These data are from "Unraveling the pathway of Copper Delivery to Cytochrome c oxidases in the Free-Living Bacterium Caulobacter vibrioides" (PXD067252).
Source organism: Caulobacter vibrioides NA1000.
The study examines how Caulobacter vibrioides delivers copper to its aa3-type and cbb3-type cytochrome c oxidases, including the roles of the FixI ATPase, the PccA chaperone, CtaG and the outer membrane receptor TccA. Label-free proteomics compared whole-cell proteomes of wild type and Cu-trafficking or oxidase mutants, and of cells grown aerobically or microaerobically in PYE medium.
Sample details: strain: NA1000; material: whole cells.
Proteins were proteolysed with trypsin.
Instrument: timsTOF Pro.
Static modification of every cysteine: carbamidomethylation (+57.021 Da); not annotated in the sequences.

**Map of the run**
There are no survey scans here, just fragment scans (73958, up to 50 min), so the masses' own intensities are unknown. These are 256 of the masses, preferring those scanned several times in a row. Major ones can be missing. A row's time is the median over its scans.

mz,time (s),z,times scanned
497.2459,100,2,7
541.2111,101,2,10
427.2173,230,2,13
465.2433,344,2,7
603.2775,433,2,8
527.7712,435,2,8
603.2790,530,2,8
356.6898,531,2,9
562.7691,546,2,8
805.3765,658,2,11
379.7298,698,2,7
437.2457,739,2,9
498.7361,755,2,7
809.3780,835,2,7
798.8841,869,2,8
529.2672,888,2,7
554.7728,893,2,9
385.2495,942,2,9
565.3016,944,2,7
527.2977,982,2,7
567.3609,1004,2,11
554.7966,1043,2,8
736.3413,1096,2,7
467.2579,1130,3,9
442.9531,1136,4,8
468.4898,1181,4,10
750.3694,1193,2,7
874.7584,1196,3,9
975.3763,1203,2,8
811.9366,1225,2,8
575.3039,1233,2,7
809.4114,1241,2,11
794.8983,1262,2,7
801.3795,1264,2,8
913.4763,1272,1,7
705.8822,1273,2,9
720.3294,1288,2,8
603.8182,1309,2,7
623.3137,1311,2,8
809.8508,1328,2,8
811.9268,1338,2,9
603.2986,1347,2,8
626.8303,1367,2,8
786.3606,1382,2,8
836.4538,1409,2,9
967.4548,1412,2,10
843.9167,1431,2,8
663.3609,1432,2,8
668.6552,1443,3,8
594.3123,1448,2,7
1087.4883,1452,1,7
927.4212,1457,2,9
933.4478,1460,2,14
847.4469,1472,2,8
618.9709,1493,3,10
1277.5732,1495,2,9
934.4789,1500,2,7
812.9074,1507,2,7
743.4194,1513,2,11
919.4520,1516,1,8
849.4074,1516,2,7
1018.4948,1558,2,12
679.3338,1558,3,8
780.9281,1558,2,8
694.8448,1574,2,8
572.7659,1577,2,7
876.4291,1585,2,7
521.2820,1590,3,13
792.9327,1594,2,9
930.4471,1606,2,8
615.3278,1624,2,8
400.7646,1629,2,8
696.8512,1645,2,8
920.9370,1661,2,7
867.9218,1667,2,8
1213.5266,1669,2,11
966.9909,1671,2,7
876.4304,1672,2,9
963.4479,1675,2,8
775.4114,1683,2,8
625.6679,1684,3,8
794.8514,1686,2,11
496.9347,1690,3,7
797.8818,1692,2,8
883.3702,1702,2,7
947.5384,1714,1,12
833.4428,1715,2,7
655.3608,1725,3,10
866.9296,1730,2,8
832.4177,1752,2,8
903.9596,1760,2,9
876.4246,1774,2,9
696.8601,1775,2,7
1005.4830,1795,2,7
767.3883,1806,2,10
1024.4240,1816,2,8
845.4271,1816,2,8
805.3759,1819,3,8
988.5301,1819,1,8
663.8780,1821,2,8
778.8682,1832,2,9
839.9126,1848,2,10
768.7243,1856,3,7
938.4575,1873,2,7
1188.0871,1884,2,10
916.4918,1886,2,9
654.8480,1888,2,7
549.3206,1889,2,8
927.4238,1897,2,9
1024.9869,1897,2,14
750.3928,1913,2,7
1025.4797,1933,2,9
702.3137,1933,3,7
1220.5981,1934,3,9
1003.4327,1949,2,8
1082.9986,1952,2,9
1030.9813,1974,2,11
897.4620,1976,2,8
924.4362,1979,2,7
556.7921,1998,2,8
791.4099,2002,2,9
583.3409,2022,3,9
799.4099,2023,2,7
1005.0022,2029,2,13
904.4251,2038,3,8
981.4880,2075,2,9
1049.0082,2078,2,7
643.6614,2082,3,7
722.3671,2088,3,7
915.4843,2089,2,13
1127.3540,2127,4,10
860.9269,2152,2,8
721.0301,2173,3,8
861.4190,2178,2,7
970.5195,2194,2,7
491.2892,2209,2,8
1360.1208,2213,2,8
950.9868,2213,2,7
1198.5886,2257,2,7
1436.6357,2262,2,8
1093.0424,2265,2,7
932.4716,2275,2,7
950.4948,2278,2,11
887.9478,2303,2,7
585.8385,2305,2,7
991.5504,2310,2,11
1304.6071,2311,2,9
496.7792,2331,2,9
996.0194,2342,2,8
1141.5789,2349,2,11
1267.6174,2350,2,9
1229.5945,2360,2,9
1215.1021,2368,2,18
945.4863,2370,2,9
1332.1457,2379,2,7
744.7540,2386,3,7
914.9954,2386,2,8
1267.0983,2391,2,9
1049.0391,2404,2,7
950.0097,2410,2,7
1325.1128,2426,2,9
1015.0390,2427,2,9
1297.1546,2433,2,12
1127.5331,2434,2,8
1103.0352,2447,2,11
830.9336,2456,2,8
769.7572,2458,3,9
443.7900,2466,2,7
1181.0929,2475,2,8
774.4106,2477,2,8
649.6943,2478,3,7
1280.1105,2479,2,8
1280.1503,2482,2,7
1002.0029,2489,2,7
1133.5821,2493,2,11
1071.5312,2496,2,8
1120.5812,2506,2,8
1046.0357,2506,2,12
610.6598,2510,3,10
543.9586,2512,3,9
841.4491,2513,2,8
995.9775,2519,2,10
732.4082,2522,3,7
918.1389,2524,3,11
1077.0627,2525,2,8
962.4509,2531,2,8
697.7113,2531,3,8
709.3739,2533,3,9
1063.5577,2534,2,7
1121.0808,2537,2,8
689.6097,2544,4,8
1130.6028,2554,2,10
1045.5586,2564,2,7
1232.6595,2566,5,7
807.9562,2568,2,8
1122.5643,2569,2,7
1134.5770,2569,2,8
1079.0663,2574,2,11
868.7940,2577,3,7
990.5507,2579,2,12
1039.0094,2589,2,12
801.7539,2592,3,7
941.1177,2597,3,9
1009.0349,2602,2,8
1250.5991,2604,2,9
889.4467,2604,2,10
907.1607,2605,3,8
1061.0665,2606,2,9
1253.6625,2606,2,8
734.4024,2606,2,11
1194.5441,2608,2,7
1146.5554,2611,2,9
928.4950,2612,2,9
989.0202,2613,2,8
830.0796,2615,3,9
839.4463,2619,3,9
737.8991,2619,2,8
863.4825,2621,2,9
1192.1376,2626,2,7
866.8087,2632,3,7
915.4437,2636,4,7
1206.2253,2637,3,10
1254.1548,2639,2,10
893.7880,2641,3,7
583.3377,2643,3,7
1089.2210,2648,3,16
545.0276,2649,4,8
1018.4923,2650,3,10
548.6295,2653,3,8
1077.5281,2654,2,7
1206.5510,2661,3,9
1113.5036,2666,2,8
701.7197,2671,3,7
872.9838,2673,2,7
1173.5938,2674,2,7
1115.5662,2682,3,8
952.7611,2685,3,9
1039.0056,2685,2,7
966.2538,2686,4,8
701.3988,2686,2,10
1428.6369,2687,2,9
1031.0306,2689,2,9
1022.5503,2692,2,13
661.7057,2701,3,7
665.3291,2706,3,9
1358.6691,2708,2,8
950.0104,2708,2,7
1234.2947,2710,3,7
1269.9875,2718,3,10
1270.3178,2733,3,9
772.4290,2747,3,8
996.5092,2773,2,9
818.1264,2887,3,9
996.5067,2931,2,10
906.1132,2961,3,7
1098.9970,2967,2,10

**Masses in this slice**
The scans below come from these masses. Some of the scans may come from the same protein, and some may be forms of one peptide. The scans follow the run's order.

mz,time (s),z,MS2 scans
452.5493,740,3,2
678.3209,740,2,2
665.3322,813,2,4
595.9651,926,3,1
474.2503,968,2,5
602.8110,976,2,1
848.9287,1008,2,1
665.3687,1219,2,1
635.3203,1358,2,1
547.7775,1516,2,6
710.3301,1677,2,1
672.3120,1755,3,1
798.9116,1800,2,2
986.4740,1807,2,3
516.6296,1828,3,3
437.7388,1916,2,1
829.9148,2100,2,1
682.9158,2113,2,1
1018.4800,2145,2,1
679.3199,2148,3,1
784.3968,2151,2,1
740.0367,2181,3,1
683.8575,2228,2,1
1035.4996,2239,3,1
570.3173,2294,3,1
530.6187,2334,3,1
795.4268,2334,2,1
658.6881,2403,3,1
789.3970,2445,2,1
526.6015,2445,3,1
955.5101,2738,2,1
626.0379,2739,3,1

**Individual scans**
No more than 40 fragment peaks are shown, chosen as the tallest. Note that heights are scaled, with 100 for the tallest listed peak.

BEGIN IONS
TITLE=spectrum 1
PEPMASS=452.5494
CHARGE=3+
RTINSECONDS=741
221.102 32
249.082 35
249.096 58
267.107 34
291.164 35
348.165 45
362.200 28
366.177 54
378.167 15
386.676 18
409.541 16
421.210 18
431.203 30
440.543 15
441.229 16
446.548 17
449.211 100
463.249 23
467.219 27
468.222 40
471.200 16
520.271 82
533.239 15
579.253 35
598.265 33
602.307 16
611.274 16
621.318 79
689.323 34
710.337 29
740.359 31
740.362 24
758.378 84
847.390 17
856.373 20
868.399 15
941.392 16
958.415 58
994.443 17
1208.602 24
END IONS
Peaks accounted for: 291.164 is y3, 362.200 is y4, 463.249 is y5, 520.271 is y6, 621.318 is y7, 758.378 is y8, 267.107 is b2, 366.177 is b3, 467.219 is b4, 598.265 is b5, 994.443 is b9, 533.239 is b10++, 740.362 is y8-H2O, 249.096 is b2-H2O, 348.165 is b3-H2O, 449.211 is b4-H2O, 446.548 is precursor-H2O+++, 471.200 is TMHT internal
ID: EHVTMHTGTASGK
Match probability: 99%
Source protein: Acyl-[acyl-carrier-protein]--UDP-N-acetylglucosamine O-acyltransferase (lpxA, B8GWR1)

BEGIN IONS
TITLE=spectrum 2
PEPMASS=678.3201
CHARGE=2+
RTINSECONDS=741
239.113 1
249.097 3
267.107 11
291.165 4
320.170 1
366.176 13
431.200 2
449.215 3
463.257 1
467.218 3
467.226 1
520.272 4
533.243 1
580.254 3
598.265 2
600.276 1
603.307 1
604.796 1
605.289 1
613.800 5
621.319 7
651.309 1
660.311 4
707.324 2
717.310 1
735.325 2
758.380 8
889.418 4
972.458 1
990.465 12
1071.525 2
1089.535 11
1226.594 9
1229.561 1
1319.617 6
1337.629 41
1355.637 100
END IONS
Same neutral mass as scan 1, at another charge and at about the same time. The peaks in common include that scan's b3, b4, b5, b10++, y3, y6, y7 and y8.
Peaks accounted for: 291.165 is y3, 520.272 is y6, 621.319 is y7, 758.380 is y8, 889.418 is y9, 990.465 is y10, 1089.535 is y11, 1226.594 is y12, 613.800 is y12++, 267.107 is b2, 366.176 is b3, 467.226 is b4, 598.265 is b5, 735.325 is b6, 533.243 is b10++, 603.307 is y7-H2O, 972.458 is y10-H2O, 1071.525 is y11-H2O, 604.796 is y12-H2O++, 605.289 is y12-NH3++, 249.097 is b2-H2O, 449.215 is b4-H2O, 580.254 is b5-H2O, 717.310 is b6-H2O, 239.113 is a2, 707.324 is a6, 1355.637 is precursor
ID: EHVTMHTGTASGK
Match probability: 99%
Source protein: Acyl-[acyl-carrier-protein]--UDP-N-acetylglucosamine O-acyltransferase (lpxA, B8GWR1)

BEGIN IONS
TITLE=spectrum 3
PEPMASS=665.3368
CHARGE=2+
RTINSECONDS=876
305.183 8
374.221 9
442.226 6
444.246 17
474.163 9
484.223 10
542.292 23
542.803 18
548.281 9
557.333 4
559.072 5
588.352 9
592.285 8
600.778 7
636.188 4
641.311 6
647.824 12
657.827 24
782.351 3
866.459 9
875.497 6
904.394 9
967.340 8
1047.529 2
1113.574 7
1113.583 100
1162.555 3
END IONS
Peaks accounted for: none made
ID: not identified

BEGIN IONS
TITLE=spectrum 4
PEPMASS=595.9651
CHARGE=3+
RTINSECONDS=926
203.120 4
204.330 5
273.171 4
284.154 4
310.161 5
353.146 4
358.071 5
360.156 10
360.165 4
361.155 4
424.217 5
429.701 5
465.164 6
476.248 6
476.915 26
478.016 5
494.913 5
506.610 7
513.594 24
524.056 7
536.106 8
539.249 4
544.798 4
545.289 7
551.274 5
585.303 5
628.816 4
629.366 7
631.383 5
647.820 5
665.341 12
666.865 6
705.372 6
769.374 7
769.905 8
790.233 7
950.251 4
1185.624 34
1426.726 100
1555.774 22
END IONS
Peaks accounted for: 629.366 is y5, 544.798 is y9++, 1185.624 is y10, 665.341 is y12++, 1426.726 is y13, 476.248 is y13+++, 1555.774 is y14, 360.156 is b3, 769.374 is y14-H2O++, 203.120 is a2
ID: MVEPGSPSEDKTQKPR
Match probability: 90%
Source protein: histidine kinase (cenK, A0A0H3C509)

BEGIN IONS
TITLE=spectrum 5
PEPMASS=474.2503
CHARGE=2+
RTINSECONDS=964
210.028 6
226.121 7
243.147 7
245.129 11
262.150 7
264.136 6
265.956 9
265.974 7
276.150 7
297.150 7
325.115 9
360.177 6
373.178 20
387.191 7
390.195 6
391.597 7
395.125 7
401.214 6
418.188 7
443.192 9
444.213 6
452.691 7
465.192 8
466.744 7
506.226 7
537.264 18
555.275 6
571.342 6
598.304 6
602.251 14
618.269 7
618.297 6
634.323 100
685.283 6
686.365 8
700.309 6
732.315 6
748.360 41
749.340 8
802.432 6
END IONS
Peaks accounted for: 390.195 is y3, 537.264 is y4, 634.323 is y5, 748.360 is y6, 686.365 is b6, 373.178 is y3-NH3, 297.150 is b3-NH3, 245.129 is PF internal
ID: AKNPFQDK
Match probability: 99%
Source protein: D-xylose 1-dehydrogenase (CCNA_03279, A0A0H3CBY5)

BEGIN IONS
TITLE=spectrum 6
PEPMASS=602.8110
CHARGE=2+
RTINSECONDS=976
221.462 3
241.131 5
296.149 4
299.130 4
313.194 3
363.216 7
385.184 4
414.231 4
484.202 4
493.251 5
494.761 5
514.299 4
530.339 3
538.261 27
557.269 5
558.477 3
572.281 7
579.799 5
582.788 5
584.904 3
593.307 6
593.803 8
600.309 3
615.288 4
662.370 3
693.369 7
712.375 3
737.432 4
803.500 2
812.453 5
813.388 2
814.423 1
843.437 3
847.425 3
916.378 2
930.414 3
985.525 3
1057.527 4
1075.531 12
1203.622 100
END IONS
Peaks accounted for: none made
ID: unidentified

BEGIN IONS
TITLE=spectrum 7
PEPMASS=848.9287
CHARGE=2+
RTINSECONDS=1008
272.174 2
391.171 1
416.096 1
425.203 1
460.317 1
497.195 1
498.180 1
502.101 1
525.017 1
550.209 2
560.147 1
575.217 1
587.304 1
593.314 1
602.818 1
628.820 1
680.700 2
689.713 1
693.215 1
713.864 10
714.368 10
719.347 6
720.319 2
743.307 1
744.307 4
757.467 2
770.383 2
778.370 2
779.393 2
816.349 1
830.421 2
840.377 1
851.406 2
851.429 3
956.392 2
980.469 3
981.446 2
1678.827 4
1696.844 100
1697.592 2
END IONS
Peaks accounted for: 272.174 is y2, 757.467 is y6, 593.314 is y10++, 713.864 is y13++, 425.203 is b4, 1696.844 is precursor, 714.368 is y13++ iso1
ID: (ac)-VEPGSPSEDKTQKPR
Match probability: 90%
Source protein: histidine kinase (cenK, A0A0H3C509)

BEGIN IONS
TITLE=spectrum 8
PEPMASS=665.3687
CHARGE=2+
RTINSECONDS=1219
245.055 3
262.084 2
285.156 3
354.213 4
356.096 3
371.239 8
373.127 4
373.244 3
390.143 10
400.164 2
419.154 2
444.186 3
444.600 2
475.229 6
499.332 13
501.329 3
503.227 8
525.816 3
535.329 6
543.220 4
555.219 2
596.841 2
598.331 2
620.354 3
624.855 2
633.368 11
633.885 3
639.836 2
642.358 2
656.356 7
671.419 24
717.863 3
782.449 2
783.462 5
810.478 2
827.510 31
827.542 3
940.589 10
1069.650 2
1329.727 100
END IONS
Peaks accounted for: 371.239 is y3, 499.332 is y4, 671.419 is y6, 827.510 is y8, 940.589 is y9, 262.084 is b2, 390.143 is b3, 503.227 is b4, 354.213 is y3-NH3, 810.478 is y8-NH3, 525.816 is y10-H2O++, 245.055 is b2-NH3, 543.220 is b5-NH3, 475.229 is a4, 633.368 is precursor-CH4SO++, 656.356 is precursor-H2O++, 1329.727 is precursor
ID: M(ox)NQLGVTAKPVR
Match probability: 99%
Source protein: D-xylose 1-dehydrogenase (CCNA_03279, A0A0H3CBY5)

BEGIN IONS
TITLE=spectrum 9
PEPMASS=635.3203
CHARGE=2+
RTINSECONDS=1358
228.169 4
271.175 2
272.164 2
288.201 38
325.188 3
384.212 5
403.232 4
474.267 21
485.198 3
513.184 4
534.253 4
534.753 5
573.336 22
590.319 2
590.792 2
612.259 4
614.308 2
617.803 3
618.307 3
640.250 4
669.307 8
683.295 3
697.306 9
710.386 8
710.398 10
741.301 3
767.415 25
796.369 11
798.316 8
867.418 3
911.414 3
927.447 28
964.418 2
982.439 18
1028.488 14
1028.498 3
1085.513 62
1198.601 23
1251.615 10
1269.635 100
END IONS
Peaks accounted for: 288.201 is y2, 403.232 is y3, 474.267 is y4, 573.336 is y5, 710.398 is y6, 767.415 is y7, 384.212 is y7++, 927.447 is y8, 1028.498 is y9, 1085.513 is y10, 1198.601 is y11, 697.306 is b7, 796.369 is b8, 867.418 is b9, 982.439 is b10, 271.175 is y2-NH3, 534.253 is y10-H2O++, 534.753 is y10-NH3++, 590.792 is y11-H2O++, 325.188 is b4-H2O, 964.418 is b10-H2O, 1269.635 is precursor
ID: ALGTCGHVADLR
Match probability: 99%
Source protein: tRNA pseudouridine synthase B (truB, P58063)

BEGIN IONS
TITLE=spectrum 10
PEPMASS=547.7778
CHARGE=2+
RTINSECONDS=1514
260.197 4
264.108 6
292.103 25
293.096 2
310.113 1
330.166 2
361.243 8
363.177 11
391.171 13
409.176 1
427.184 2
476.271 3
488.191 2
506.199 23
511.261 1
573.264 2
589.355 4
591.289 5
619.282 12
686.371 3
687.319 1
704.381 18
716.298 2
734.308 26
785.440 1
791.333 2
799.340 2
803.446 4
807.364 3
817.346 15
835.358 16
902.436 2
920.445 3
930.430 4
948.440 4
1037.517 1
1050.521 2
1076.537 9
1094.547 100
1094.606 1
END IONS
Peaks accounted for: none made
ID: no confident match

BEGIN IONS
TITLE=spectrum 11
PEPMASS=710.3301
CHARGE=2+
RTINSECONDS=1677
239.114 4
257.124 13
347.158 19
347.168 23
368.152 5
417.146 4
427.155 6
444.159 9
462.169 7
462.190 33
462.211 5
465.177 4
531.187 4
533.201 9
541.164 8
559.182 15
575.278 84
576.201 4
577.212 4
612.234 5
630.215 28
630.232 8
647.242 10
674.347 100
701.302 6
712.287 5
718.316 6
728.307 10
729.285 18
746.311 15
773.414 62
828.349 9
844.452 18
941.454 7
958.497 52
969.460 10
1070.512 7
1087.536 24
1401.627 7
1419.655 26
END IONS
Peaks accounted for: 347.168 is y3, 462.190 is y4, 575.278 is y5, 674.347 is y6, 773.414 is y7, 844.452 is y8, 958.497 is y9, 1087.536 is y10, 462.169 is b5, 576.201 is b6, 647.242 is b7, 746.311 is b8, 1070.512 is y10-NH3, 444.159 is b5-H2O, 559.182 is b6-NH3, 630.215 is b7-NH3, 728.307 is b8-H2O, 729.285 is b8-NH3, 828.349 is b9-NH3, 718.316 is a8, 1419.655 is precursor
ID: GGSMENAVVIDGDR
Match probability: 99%
Source protein: UDP-3-O-acyl-N-acetylglucosamine deacetylase (lpxC, A0A0H3C9F2)

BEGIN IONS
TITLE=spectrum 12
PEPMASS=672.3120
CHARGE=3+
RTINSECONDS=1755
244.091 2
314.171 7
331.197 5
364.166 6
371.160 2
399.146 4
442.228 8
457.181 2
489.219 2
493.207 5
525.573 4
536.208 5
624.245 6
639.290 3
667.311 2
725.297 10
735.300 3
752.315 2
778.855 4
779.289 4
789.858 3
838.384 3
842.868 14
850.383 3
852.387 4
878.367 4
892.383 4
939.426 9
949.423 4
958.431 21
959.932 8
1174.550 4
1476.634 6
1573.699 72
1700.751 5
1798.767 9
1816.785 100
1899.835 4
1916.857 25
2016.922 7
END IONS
Peaks accounted for: 364.166 is y3, 493.207 is y4, 624.245 is y5, 725.297 is y6, 838.384 is y7, 939.426 is y8, 1476.634 is y13, 1573.699 is y14, 1816.785 is y16, 958.431 is y17++, 639.290 is y17+++, 314.171 is b3, 442.228 is b4, 489.219 is b9++, 842.868 is y15-NH3++, 1798.767 is y16-H2O, 949.423 is y17-H2O++, 244.091 is DQ internal, 536.208 is PDADH internal
ID: VVDQPDADHVTLTMECGK
Match probability: 99%
Source protein: tRNA pseudouridine synthase B (truB, P58063)

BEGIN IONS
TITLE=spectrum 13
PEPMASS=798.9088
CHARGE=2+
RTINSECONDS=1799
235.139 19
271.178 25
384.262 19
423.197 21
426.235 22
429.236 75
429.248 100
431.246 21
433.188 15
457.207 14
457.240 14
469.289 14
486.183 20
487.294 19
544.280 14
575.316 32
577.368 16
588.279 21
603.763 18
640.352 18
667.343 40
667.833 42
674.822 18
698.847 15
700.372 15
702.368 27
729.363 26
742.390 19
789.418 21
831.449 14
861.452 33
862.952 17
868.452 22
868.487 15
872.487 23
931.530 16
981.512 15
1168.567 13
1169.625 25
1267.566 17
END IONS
Peaks accounted for: 429.248 is y4, 544.280 is y5, 700.372 is y6, 868.452 is y8, 1169.625 is y11, 729.363 is b8, 1168.567 is b12
ID: GGALEGMIPARDPNAK
Match probability: 90%
Source protein: Alpha/beta hydrolase family protein (CCNA_00901, A0A0H3C6S1)

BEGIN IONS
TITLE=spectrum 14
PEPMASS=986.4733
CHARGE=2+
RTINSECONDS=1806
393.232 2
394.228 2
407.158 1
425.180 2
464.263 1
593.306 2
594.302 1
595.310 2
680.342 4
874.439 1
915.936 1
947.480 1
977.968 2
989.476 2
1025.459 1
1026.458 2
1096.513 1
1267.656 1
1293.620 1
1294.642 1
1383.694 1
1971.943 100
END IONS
Peaks accounted for: 1025.459 is y9, 393.232 is b4, 464.263 is b5, 593.306 is b6, 680.342 is b7, 977.968 is precursor-NH3++, 1971.943 is precursor
ID: AALHAESPVAGVYDTAEDR
Match probability: 90%
Source protein: HerA helicase-related ATPase (CCNA_00088, A0A0H3C2P9)

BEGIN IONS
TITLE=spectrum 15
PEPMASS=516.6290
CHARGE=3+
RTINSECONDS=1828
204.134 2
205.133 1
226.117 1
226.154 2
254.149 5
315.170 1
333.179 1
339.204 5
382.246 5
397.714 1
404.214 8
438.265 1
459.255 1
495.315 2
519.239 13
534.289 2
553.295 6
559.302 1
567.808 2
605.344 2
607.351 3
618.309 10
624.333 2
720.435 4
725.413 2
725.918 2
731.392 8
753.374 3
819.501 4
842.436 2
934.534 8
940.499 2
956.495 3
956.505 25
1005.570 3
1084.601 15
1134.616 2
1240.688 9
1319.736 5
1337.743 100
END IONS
Peaks accounted for: none made
ID: not identified

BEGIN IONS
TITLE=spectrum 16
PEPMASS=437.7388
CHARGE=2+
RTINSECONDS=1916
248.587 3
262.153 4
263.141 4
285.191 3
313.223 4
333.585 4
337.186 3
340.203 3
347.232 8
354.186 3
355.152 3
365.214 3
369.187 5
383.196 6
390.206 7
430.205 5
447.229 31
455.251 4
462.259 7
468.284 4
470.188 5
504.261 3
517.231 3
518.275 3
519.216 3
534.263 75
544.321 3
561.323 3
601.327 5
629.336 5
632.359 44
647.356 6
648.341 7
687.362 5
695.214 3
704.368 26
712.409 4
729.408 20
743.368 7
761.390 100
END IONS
Peaks accounted for: 262.153 is y2, 390.206 is y4, 447.229 is y5, 534.263 is y6, 647.356 is y7, 704.368 is y8, 761.390 is y9, 430.205 is y5-NH3, 517.231 is y6-NH3, 629.336 is y7-H2O, 743.368 is y9-H2O
ID: LGGLSGGASR
Match probability: 99%
Source protein: HerA helicase-related ATPase (CCNA_00088, A0A0H3C2P9)

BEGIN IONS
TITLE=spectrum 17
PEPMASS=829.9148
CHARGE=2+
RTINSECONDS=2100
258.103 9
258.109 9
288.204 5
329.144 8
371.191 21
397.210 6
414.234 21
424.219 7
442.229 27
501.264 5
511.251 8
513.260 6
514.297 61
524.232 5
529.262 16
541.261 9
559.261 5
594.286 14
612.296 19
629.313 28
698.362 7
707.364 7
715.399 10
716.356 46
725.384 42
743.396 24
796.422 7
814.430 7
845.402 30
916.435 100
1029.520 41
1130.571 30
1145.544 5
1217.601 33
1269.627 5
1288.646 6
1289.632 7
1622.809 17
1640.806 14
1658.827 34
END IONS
Peaks accounted for: 288.204 is y2, 514.297 is y4, 716.356 is y6, 845.402 is y7, 916.435 is y8, 1029.520 is y9, 1130.571 is y10, 1217.601 is y11, 1288.646 is y12, 258.109 is b3, 371.191 is b4, 442.229 is b5, 529.262 is b6, 743.396 is b8, 814.430 is b9, 1145.544 is b12, 424.219 is b5-H2O, 511.251 is b6-H2O, 612.296 is b7-H2O, 725.384 is b8-H2O, 796.422 is b9-H2O, 414.234 is a5, 501.264 is a6, 715.399 is a8, 1658.827 is precursor
ID: AGELASTIAESDPELR
Match probability: 99%
Source protein: histidine kinase (cenK, A0A0H3C509)

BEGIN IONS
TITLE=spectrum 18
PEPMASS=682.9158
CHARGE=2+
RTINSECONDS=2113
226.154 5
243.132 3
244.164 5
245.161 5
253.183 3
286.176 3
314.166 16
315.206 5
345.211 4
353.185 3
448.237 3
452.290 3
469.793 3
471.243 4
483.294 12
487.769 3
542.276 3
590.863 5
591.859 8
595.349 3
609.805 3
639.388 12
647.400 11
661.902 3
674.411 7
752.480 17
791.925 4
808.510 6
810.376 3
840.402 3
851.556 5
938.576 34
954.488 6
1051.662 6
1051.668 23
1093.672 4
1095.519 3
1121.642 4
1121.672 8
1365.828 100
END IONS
Peaks accounted for: 244.164 is y2, 315.206 is y3, 483.294 is y5, 639.388 is y6, 752.480 is y7, 851.556 is y8, 938.576 is y9, 469.793 is y9++, 1051.662 is y10, 590.863 is y11++, 647.400 is y12++, 314.166 is b3, 1121.672 is b11, 226.154 is y2-H2O, 595.349 is b6-H2O, 286.176 is a3, 1093.672 is a11, 674.411 is precursor-NH3++, 243.132 is LE internal
ID: ALELSVLRPAAPK
Match probability: 99%
Source protein: Alpha/beta hydrolase family protein (CCNA_00901, A0A0H3C6S1)

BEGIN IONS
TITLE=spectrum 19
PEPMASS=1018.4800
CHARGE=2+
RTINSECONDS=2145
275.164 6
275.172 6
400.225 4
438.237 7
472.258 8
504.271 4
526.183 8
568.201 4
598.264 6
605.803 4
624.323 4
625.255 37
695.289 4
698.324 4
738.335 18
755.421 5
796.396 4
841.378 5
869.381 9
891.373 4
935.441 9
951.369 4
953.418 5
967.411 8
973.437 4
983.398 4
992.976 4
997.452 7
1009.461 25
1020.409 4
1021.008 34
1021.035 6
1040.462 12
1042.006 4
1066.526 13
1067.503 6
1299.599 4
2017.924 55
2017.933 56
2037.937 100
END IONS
Peaks accounted for: 275.172 is y3, 438.237 is y4, 698.324 is y6, 1066.526 is y10, 526.183 is b5, 625.255 is b6, 738.335 is b7, 869.381 is b8, 1009.461 is precursor-H2O++
ID: ESDGHVIMTGPITMEYAGK
Match probability: 90%
Source protein: Diaminopimelate epimerase (dapF, B8GVW2)

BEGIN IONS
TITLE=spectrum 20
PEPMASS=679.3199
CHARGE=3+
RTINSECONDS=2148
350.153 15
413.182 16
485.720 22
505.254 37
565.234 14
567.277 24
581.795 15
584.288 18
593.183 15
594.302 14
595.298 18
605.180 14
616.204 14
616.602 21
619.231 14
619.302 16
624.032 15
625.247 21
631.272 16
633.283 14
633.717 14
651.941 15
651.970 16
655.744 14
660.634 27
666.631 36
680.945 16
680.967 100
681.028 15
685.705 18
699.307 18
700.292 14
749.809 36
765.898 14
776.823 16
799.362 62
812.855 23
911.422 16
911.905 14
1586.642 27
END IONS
Peaks accounted for: 567.277 is y5, 799.362 is y7, 505.254 is y9++, 584.288 is y11++, 625.247 is b6, 485.720 is b9++, 619.302 is b12++
ID: ESDGHVIMTGPITMEYAGK
Match probability: 90%
Source protein: Diaminopimelate epimerase (dapF, B8GVW2)

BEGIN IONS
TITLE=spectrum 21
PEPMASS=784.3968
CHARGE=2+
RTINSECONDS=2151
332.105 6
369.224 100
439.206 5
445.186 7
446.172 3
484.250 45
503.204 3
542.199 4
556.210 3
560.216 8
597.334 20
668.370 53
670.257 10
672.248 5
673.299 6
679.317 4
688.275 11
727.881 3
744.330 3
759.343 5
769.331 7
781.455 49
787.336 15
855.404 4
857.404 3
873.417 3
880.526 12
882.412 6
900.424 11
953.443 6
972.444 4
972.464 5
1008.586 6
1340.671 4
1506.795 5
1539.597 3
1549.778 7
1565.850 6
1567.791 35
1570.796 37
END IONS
Peaks accounted for: 369.224 is y3, 484.250 is y4, 597.334 is y5, 668.370 is y6, 781.455 is y7, 880.526 is y8, 1008.586 is y9, 1340.671 is y12, 445.186 is b5, 560.216 is b6, 688.275 is b7, 787.336 is b8, 900.424 is b9, 542.199 is b6-H2O, 670.257 is b7-H2O, 769.331 is b8-H2O, 882.412 is b9-H2O, 953.443 is b10-H2O, 759.343 is a8, 1567.791 is precursor, 446.172 is IGCD internal
ID: GGIGCDQVIAIDPPR
Match probability: 99%
Source protein: Diaminopimelate epimerase (dapF, B8GVW2)

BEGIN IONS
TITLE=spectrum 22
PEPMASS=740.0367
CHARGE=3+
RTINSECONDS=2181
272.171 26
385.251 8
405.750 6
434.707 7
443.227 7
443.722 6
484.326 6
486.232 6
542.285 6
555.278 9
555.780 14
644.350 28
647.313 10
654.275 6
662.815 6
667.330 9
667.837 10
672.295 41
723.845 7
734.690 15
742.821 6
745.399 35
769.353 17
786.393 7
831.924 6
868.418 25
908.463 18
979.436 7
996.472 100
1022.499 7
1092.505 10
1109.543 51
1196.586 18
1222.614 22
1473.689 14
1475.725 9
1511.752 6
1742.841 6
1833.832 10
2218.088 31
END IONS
Peaks accounted for: 272.171 is y2, 385.251 is y3, 484.326 is y4, 644.350 is y5, 745.399 is y6, 908.463 is y7, 1022.499 is y8, 1222.614 is y10, 443.227 is b4, 672.295 is b7, 769.353 is b8, 868.418 is b9, 434.707 is b9++, 996.472 is b10, 1109.543 is b11, 555.278 is b11++, 1196.586 is b12, 1473.689 is b14, 1833.832 is b17, 1092.505 is y9-NH3, 667.330 is y11-NH3++, 654.275 is b7-H2O, 979.436 is b10-NH3, 647.313 is b13-NH3++, 2218.088 is precursor, 667.837 is y11-NH3++ iso1
ID: AKQDGGDPVQLSNYTCVIPR
Match probability: 99%
Source protein: Lipoprotein (CCNA_02021, A0A0H3CAX4)

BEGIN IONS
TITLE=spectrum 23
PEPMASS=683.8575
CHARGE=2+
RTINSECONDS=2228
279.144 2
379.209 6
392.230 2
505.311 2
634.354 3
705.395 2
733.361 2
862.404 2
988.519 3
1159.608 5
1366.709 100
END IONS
Peaks accounted for: none made
ID: unassigned

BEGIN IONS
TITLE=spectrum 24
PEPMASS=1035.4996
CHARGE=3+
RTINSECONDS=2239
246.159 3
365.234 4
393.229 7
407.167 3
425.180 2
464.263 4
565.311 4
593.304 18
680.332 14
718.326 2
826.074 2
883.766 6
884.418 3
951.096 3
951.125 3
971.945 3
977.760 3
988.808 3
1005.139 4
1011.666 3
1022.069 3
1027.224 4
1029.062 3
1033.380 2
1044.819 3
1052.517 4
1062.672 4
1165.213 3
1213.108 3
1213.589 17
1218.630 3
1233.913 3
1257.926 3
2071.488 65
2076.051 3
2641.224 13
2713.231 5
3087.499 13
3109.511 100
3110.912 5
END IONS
Relative to scan 14, the neutral mass is about 1132.54 Da heavier. Recurring here: that scan's b4, b5, b6 and b7.
Peaks accounted for: 1213.108 is y22++, 2641.224 is y24, 393.229 is b4, 464.263 is b5, 593.304 is b6, 680.332 is b7, 565.311 is a6
ID: AALHAESPVAGVYDTAEDRDSAYEILQGR
Match probability: 60%
Alternative assignments: anything else (prob. 40%)
Source protein: HerA helicase-related ATPase (CCNA_00088, A0A0H3C2P9), if the peptide is right

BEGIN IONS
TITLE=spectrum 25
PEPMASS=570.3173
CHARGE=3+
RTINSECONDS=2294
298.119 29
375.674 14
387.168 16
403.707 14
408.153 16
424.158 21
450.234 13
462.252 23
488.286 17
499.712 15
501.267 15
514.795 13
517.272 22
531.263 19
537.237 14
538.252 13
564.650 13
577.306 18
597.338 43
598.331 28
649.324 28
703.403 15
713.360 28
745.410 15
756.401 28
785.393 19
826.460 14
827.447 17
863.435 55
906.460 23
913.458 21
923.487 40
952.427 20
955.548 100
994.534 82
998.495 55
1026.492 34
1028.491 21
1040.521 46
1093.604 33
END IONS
Peaks accounted for: 713.360 is y6, 462.252 is y8++, 994.534 is y9, 1093.604 is y10, 387.168 is b4-NH3, 598.331 is b6-H2O
ID: QAGFLVVAPLHVDSQK
Match probability: 90%
Source protein: Alpha/beta hydrolase family protein (CCNA_00901, A0A0H3C6S1)

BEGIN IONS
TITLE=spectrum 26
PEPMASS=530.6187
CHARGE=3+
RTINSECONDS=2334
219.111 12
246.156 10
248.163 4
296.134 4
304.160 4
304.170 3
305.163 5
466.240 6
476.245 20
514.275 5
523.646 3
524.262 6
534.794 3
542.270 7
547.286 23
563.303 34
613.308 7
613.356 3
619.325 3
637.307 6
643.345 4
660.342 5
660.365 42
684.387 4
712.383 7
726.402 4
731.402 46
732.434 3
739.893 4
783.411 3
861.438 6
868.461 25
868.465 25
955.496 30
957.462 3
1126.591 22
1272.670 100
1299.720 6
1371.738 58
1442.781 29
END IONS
Peaks accounted for: 246.156 is y2, 476.245 is y4, 547.286 is y5, 660.365 is y6, 731.402 is y7, 868.465 is y8, 955.496 is y9, 534.794 is y10++, 563.303 is y11++, 1272.670 is y12, 1371.738 is y13, 1442.781 is y14, 219.111 is b2, 643.345 is y6-NH3, 296.134 is SHA internal
ID: FAVFGLSHALATEAR
Match probability: 99%
Source protein: D-xylose 1-dehydrogenase (CCNA_03279, A0A0H3CBY5)

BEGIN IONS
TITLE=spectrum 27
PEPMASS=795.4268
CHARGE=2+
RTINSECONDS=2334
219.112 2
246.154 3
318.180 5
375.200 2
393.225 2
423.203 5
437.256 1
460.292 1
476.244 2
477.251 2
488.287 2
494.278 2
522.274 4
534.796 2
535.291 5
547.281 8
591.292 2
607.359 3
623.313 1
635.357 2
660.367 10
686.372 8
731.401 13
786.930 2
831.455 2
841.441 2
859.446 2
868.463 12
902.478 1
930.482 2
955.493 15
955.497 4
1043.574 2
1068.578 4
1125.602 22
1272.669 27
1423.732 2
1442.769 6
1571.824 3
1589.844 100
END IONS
Same neutral mass as scan 26, in a different charge state and at about the same time. Shared peaks include scan 26's y5, y6, y7, y8, y9, y10++, y12 and y14.
Peaks accounted for: 246.154 is y2, 375.200 is y3, 476.244 is y4, 547.281 is y5, 660.367 is y6, 731.401 is y7, 868.463 is y8, 955.497 is y9, 1068.578 is y10, 534.796 is y10++, 1125.602 is y11, 1272.669 is y12, 686.372 is y13++, 1442.769 is y14, 219.112 is b2, 318.180 is b3, 522.274 is b5, 635.357 is b6, 859.446 is b8, 930.482 is b9, 1043.574 is b10, 841.441 is b8-H2O, 494.278 is a5, 607.359 is a6, 831.455 is a8, 1589.844 is precursor, 393.225 is HALA internal
ID: FAVFGLSHALATEAR
Match probability: 99%
Source protein: D-xylose 1-dehydrogenase (CCNA_03279, A0A0H3CBY5)

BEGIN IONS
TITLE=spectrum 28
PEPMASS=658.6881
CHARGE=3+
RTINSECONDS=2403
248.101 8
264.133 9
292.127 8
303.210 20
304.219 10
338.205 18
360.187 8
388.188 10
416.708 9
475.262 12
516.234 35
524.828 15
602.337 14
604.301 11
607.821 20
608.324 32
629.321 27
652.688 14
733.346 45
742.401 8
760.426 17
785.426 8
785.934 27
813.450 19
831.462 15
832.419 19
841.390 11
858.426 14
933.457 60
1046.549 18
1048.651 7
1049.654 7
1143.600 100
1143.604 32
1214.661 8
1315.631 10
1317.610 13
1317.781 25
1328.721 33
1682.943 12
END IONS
Peaks accounted for: 303.210 is y2, 475.262 is y4, 604.301 is y5, 733.346 is y6, 832.419 is y7, 416.708 is y7++, 933.457 is y8, 1046.549 is y9, 1143.600 is y10, 1214.661 is y11, 607.821 is y11++, 785.426 is y14++, 1682.943 is y15, 292.127 is b2, 760.426 is b6, 831.462 is b7, 388.188 is b3-NH3, 629.321 is b5-H2O, 742.401 is b6-H2O, 813.450 is b7-H2O, 264.133 is a2, 652.688 is precursor-H2O+++
ID: QYIEILAPITVEEGDKR
Match probability: 99%
Source protein: UDP-3-O-acyl-N-acetylglucosamine deacetylase (lpxC, A0A0H3C9F2)

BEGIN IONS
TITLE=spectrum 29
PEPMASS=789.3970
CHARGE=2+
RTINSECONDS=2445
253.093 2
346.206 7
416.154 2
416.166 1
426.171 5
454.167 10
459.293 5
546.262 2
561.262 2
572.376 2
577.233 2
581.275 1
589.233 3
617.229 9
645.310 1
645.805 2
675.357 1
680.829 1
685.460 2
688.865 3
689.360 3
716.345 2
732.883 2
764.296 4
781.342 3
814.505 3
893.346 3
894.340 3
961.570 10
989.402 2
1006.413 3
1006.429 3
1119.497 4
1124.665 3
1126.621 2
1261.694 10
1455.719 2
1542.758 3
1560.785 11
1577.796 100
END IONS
Peaks accounted for: 346.206 is y4, 459.293 is y5, 572.376 is y6, 685.460 is y7, 814.505 is y8, 961.570 is y9, 1261.694 is y11, 688.865 is y12++, 454.167 is b4, 617.229 is b5, 764.296 is b6, 893.346 is b7, 1006.429 is b8, 1119.497 is b9, 645.310 is b11++, 680.829 is b12++, 716.345 is b13++, 989.402 is b8-NH3, 426.171 is a4, 589.233 is a5, 1577.796 is precursor, 416.154 is DHY internal, 689.360 is y12++ iso1
ID: NSDHYFELLLGAAK
Match probability: 99%
Source protein: 3-methylmercaptopropionyl-CoA ligase (CCNA_01017, A0A0H3C6Y6)

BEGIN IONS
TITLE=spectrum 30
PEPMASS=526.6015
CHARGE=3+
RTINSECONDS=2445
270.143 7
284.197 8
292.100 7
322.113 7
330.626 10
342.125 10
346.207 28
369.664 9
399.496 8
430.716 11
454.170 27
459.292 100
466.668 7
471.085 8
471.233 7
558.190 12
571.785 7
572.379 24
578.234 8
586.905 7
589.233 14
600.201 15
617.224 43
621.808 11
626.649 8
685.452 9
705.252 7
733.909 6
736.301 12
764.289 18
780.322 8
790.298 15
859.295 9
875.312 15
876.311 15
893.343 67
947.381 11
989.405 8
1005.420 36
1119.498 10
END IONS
Same neutral mass as scan 29, in a different charge state and at about the same time. Recurring here: that scan's b5, b6, b7, b9, y4, y5, y6 and y7.
Peaks accounted for: 346.207 is y4, 459.292 is y5, 572.379 is y6, 685.452 is y7, 454.170 is b4, 617.224 is b5, 764.289 is b6, 893.343 is b7, 1119.498 is b9, 600.201 is b5-NH3, 875.312 is b7-H2O, 876.311 is b7-NH3, 989.405 is b8-NH3, 589.233 is a5, 736.301 is a6, 284.197 is LLG internal
ID: NSDHYFELLLGAAK
Match probability: 99%
Source protein: 3-methylmercaptopropionyl-CoA ligase (CCNA_01017, A0A0H3C6Y6)

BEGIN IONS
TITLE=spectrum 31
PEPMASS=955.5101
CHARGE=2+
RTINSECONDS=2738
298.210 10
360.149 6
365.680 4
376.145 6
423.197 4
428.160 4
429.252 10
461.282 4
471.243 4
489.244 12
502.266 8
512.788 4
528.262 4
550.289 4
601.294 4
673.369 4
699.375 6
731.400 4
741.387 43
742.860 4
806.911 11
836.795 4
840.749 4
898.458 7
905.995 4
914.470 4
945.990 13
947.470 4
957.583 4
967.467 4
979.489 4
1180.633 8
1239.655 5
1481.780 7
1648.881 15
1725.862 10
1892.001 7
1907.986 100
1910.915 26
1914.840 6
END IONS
Peaks accounted for: 699.375 is y7, 1180.633 is y12, 1481.780 is y15, 741.387 is y15++, 806.911 is y16++, 298.210 is b3, 429.252 is b4, 673.369 is b6, 967.467 is y10-NH3
ID: ALLMPFGPVEGVGPGAEIR
Match probability: 90%
Source protein: Flagellum-specific ATP synthase (fliI, B8H363)

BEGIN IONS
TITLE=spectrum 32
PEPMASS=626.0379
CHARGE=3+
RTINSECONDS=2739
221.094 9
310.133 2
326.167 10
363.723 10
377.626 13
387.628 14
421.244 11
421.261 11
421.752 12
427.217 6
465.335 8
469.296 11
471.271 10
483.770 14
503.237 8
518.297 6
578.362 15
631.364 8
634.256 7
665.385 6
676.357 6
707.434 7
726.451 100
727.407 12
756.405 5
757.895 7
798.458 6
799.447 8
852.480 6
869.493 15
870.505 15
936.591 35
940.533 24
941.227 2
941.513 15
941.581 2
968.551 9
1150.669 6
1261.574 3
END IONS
Peaks accounted for: 726.451 is y6, 363.723 is y6++, 936.591 is y8, 578.362 is b5, 798.458 is b7, 869.493 is b8, 940.533 is b9, 1150.669 is b11, 221.094 is YG internal
ID: LTHILYGAAPIPLDLLR
Match probability: 90%
Source protein: 3-methylmercaptopropionyl-CoA ligase (CCNA_01017, A0A0H3C6Y6)

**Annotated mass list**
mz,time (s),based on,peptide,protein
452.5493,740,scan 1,EHVTMHTGTASGK,lpxA
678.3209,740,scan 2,EHVTMHTGTASGK,lpxA
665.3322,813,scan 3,unlabelled,-
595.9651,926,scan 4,MVEPGSPSEDKTQKPR,cenK
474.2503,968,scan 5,AKNPFQDK,D-xylose 1-dehydrogenase (A0A0H3CBY5)
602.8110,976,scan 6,unlabelled,-
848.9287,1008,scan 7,(ac)-VEPGSPSEDKTQKPR,cenK
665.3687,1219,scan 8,M(ox)NQLGVTAKPVR,D-xylose 1-dehydrogenase (A0A0H3CBY5)
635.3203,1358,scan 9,ALGTCGHVADLR,truB
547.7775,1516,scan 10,unlabelled,-
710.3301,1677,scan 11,GGSMENAVVIDGDR,lpxC
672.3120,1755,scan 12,VVDQPDADHVTLTMECGK,truB
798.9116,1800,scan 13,GGALEGMIPARDPNAK,Alpha/beta hydrolase family protein (A0A0H3C6S1)
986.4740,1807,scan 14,AALHAESPVAGVYDTAEDR,HerA helicase-related ATPase (A0A0H3C2P9)
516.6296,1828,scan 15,unlabelled,-
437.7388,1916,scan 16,LGGLSGGASR,HerA helicase-related ATPase (A0A0H3C2P9)
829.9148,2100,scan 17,AGELASTIAESDPELR,cenK
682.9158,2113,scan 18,ALELSVLRPAAPK,Alpha/beta hydrolase family protein (A0A0H3C6S1)
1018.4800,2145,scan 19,ESDGHVIMTGPITMEYAGK,dapF
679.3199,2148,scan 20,ESDGHVIMTGPITMEYAGK,dapF
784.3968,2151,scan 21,GGIGCDQVIAIDPPR,dapF
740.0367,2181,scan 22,AKQDGGDPVQLSNYTCVIPR,Lipoprotein (A0A0H3CAX4)
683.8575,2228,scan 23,unlabelled,-
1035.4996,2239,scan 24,AALHAESPVAGVYDTAEDRDSAYEILQGR (uncertain),"HerA helicase-related ATPase (A0A0H3C2P9), if the peptide is right"
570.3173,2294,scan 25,QAGFLVVAPLHVDSQK,Alpha/beta hydrolase family protein (A0A0H3C6S1)
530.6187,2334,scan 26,FAVFGLSHALATEAR,D-xylose 1-dehydrogenase (A0A0H3CBY5)
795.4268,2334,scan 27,FAVFGLSHALATEAR,D-xylose 1-dehydrogenase (A0A0H3CBY5)
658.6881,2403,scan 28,QYIEILAPITVEEGDKR,lpxC
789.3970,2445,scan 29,NSDHYFELLLGAAK,3-methylmercaptopropionyl-CoA ligase (A0A0H3C6Y6)
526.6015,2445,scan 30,NSDHYFELLLGAAK,3-methylmercaptopropionyl-CoA ligase (A0A0H3C6Y6)
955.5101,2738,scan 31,ALLMPFGPVEGVGPGAEIR,fliI
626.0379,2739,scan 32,LTHILYGAAPIPLDLLR,3-methylmercaptopropionyl-CoA ligase (A0A0H3C6Y6)

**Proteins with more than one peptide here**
- Scans 4, 7 and 17: 3 peptides of histidine kinase (cenK, A0A0H3C509). These scans cover residues 1-16 and 63-78 of its 501 residues.
- Scans 5, 8, 26 and 27: 3 peptides of D-xylose 1-dehydrogenase (CCNA_03279, A0A0H3CBY5). These scans cover residues 2-9, 52-63 and 162-176 of its 278 residues.
- Scans 9 and 12: 2 peptides of tRNA pseudouridine synthase B (truB, P58063). These scans cover residues 159-176 and 190-201 of its 310 residues.
- Scans 11 and 28: 2 peptides of UDP-3-O-acyl-N-acetylglucosamine deacetylase (lpxC, A0A0H3C9F2). These scans cover residues 133-149 and 212-225 of its 298 residues.
- Scans 13, 18 and 25: 3 peptides of Alpha/beta hydrolase family protein (CCNA_00901, A0A0H3C6S1). These scans cover residues 40-52, 77-92 and 144-159 of its 278 residues.
- Scans 14 and 16: 2 peptides of HerA helicase-related ATPase (CCNA_00088, A0A0H3C2P9). These scans cover residues 399-417 and 501-510 of its 514 residues. Scan 24 may belong here too.
- Scans 19, 20 and 21: 2 peptides of Diaminopimelate epimerase (dapF, B8GVW2). These scans cover residues 45-59 and 263-281 of its 288 residues.
- Scans 29, 30 and 32: 2 peptides of 3-methylmercaptopropionyl-CoA ligase (CCNA_01017, A0A0H3C6Y6). These scans cover residues 70-83 and 288-304 of its 530 residues.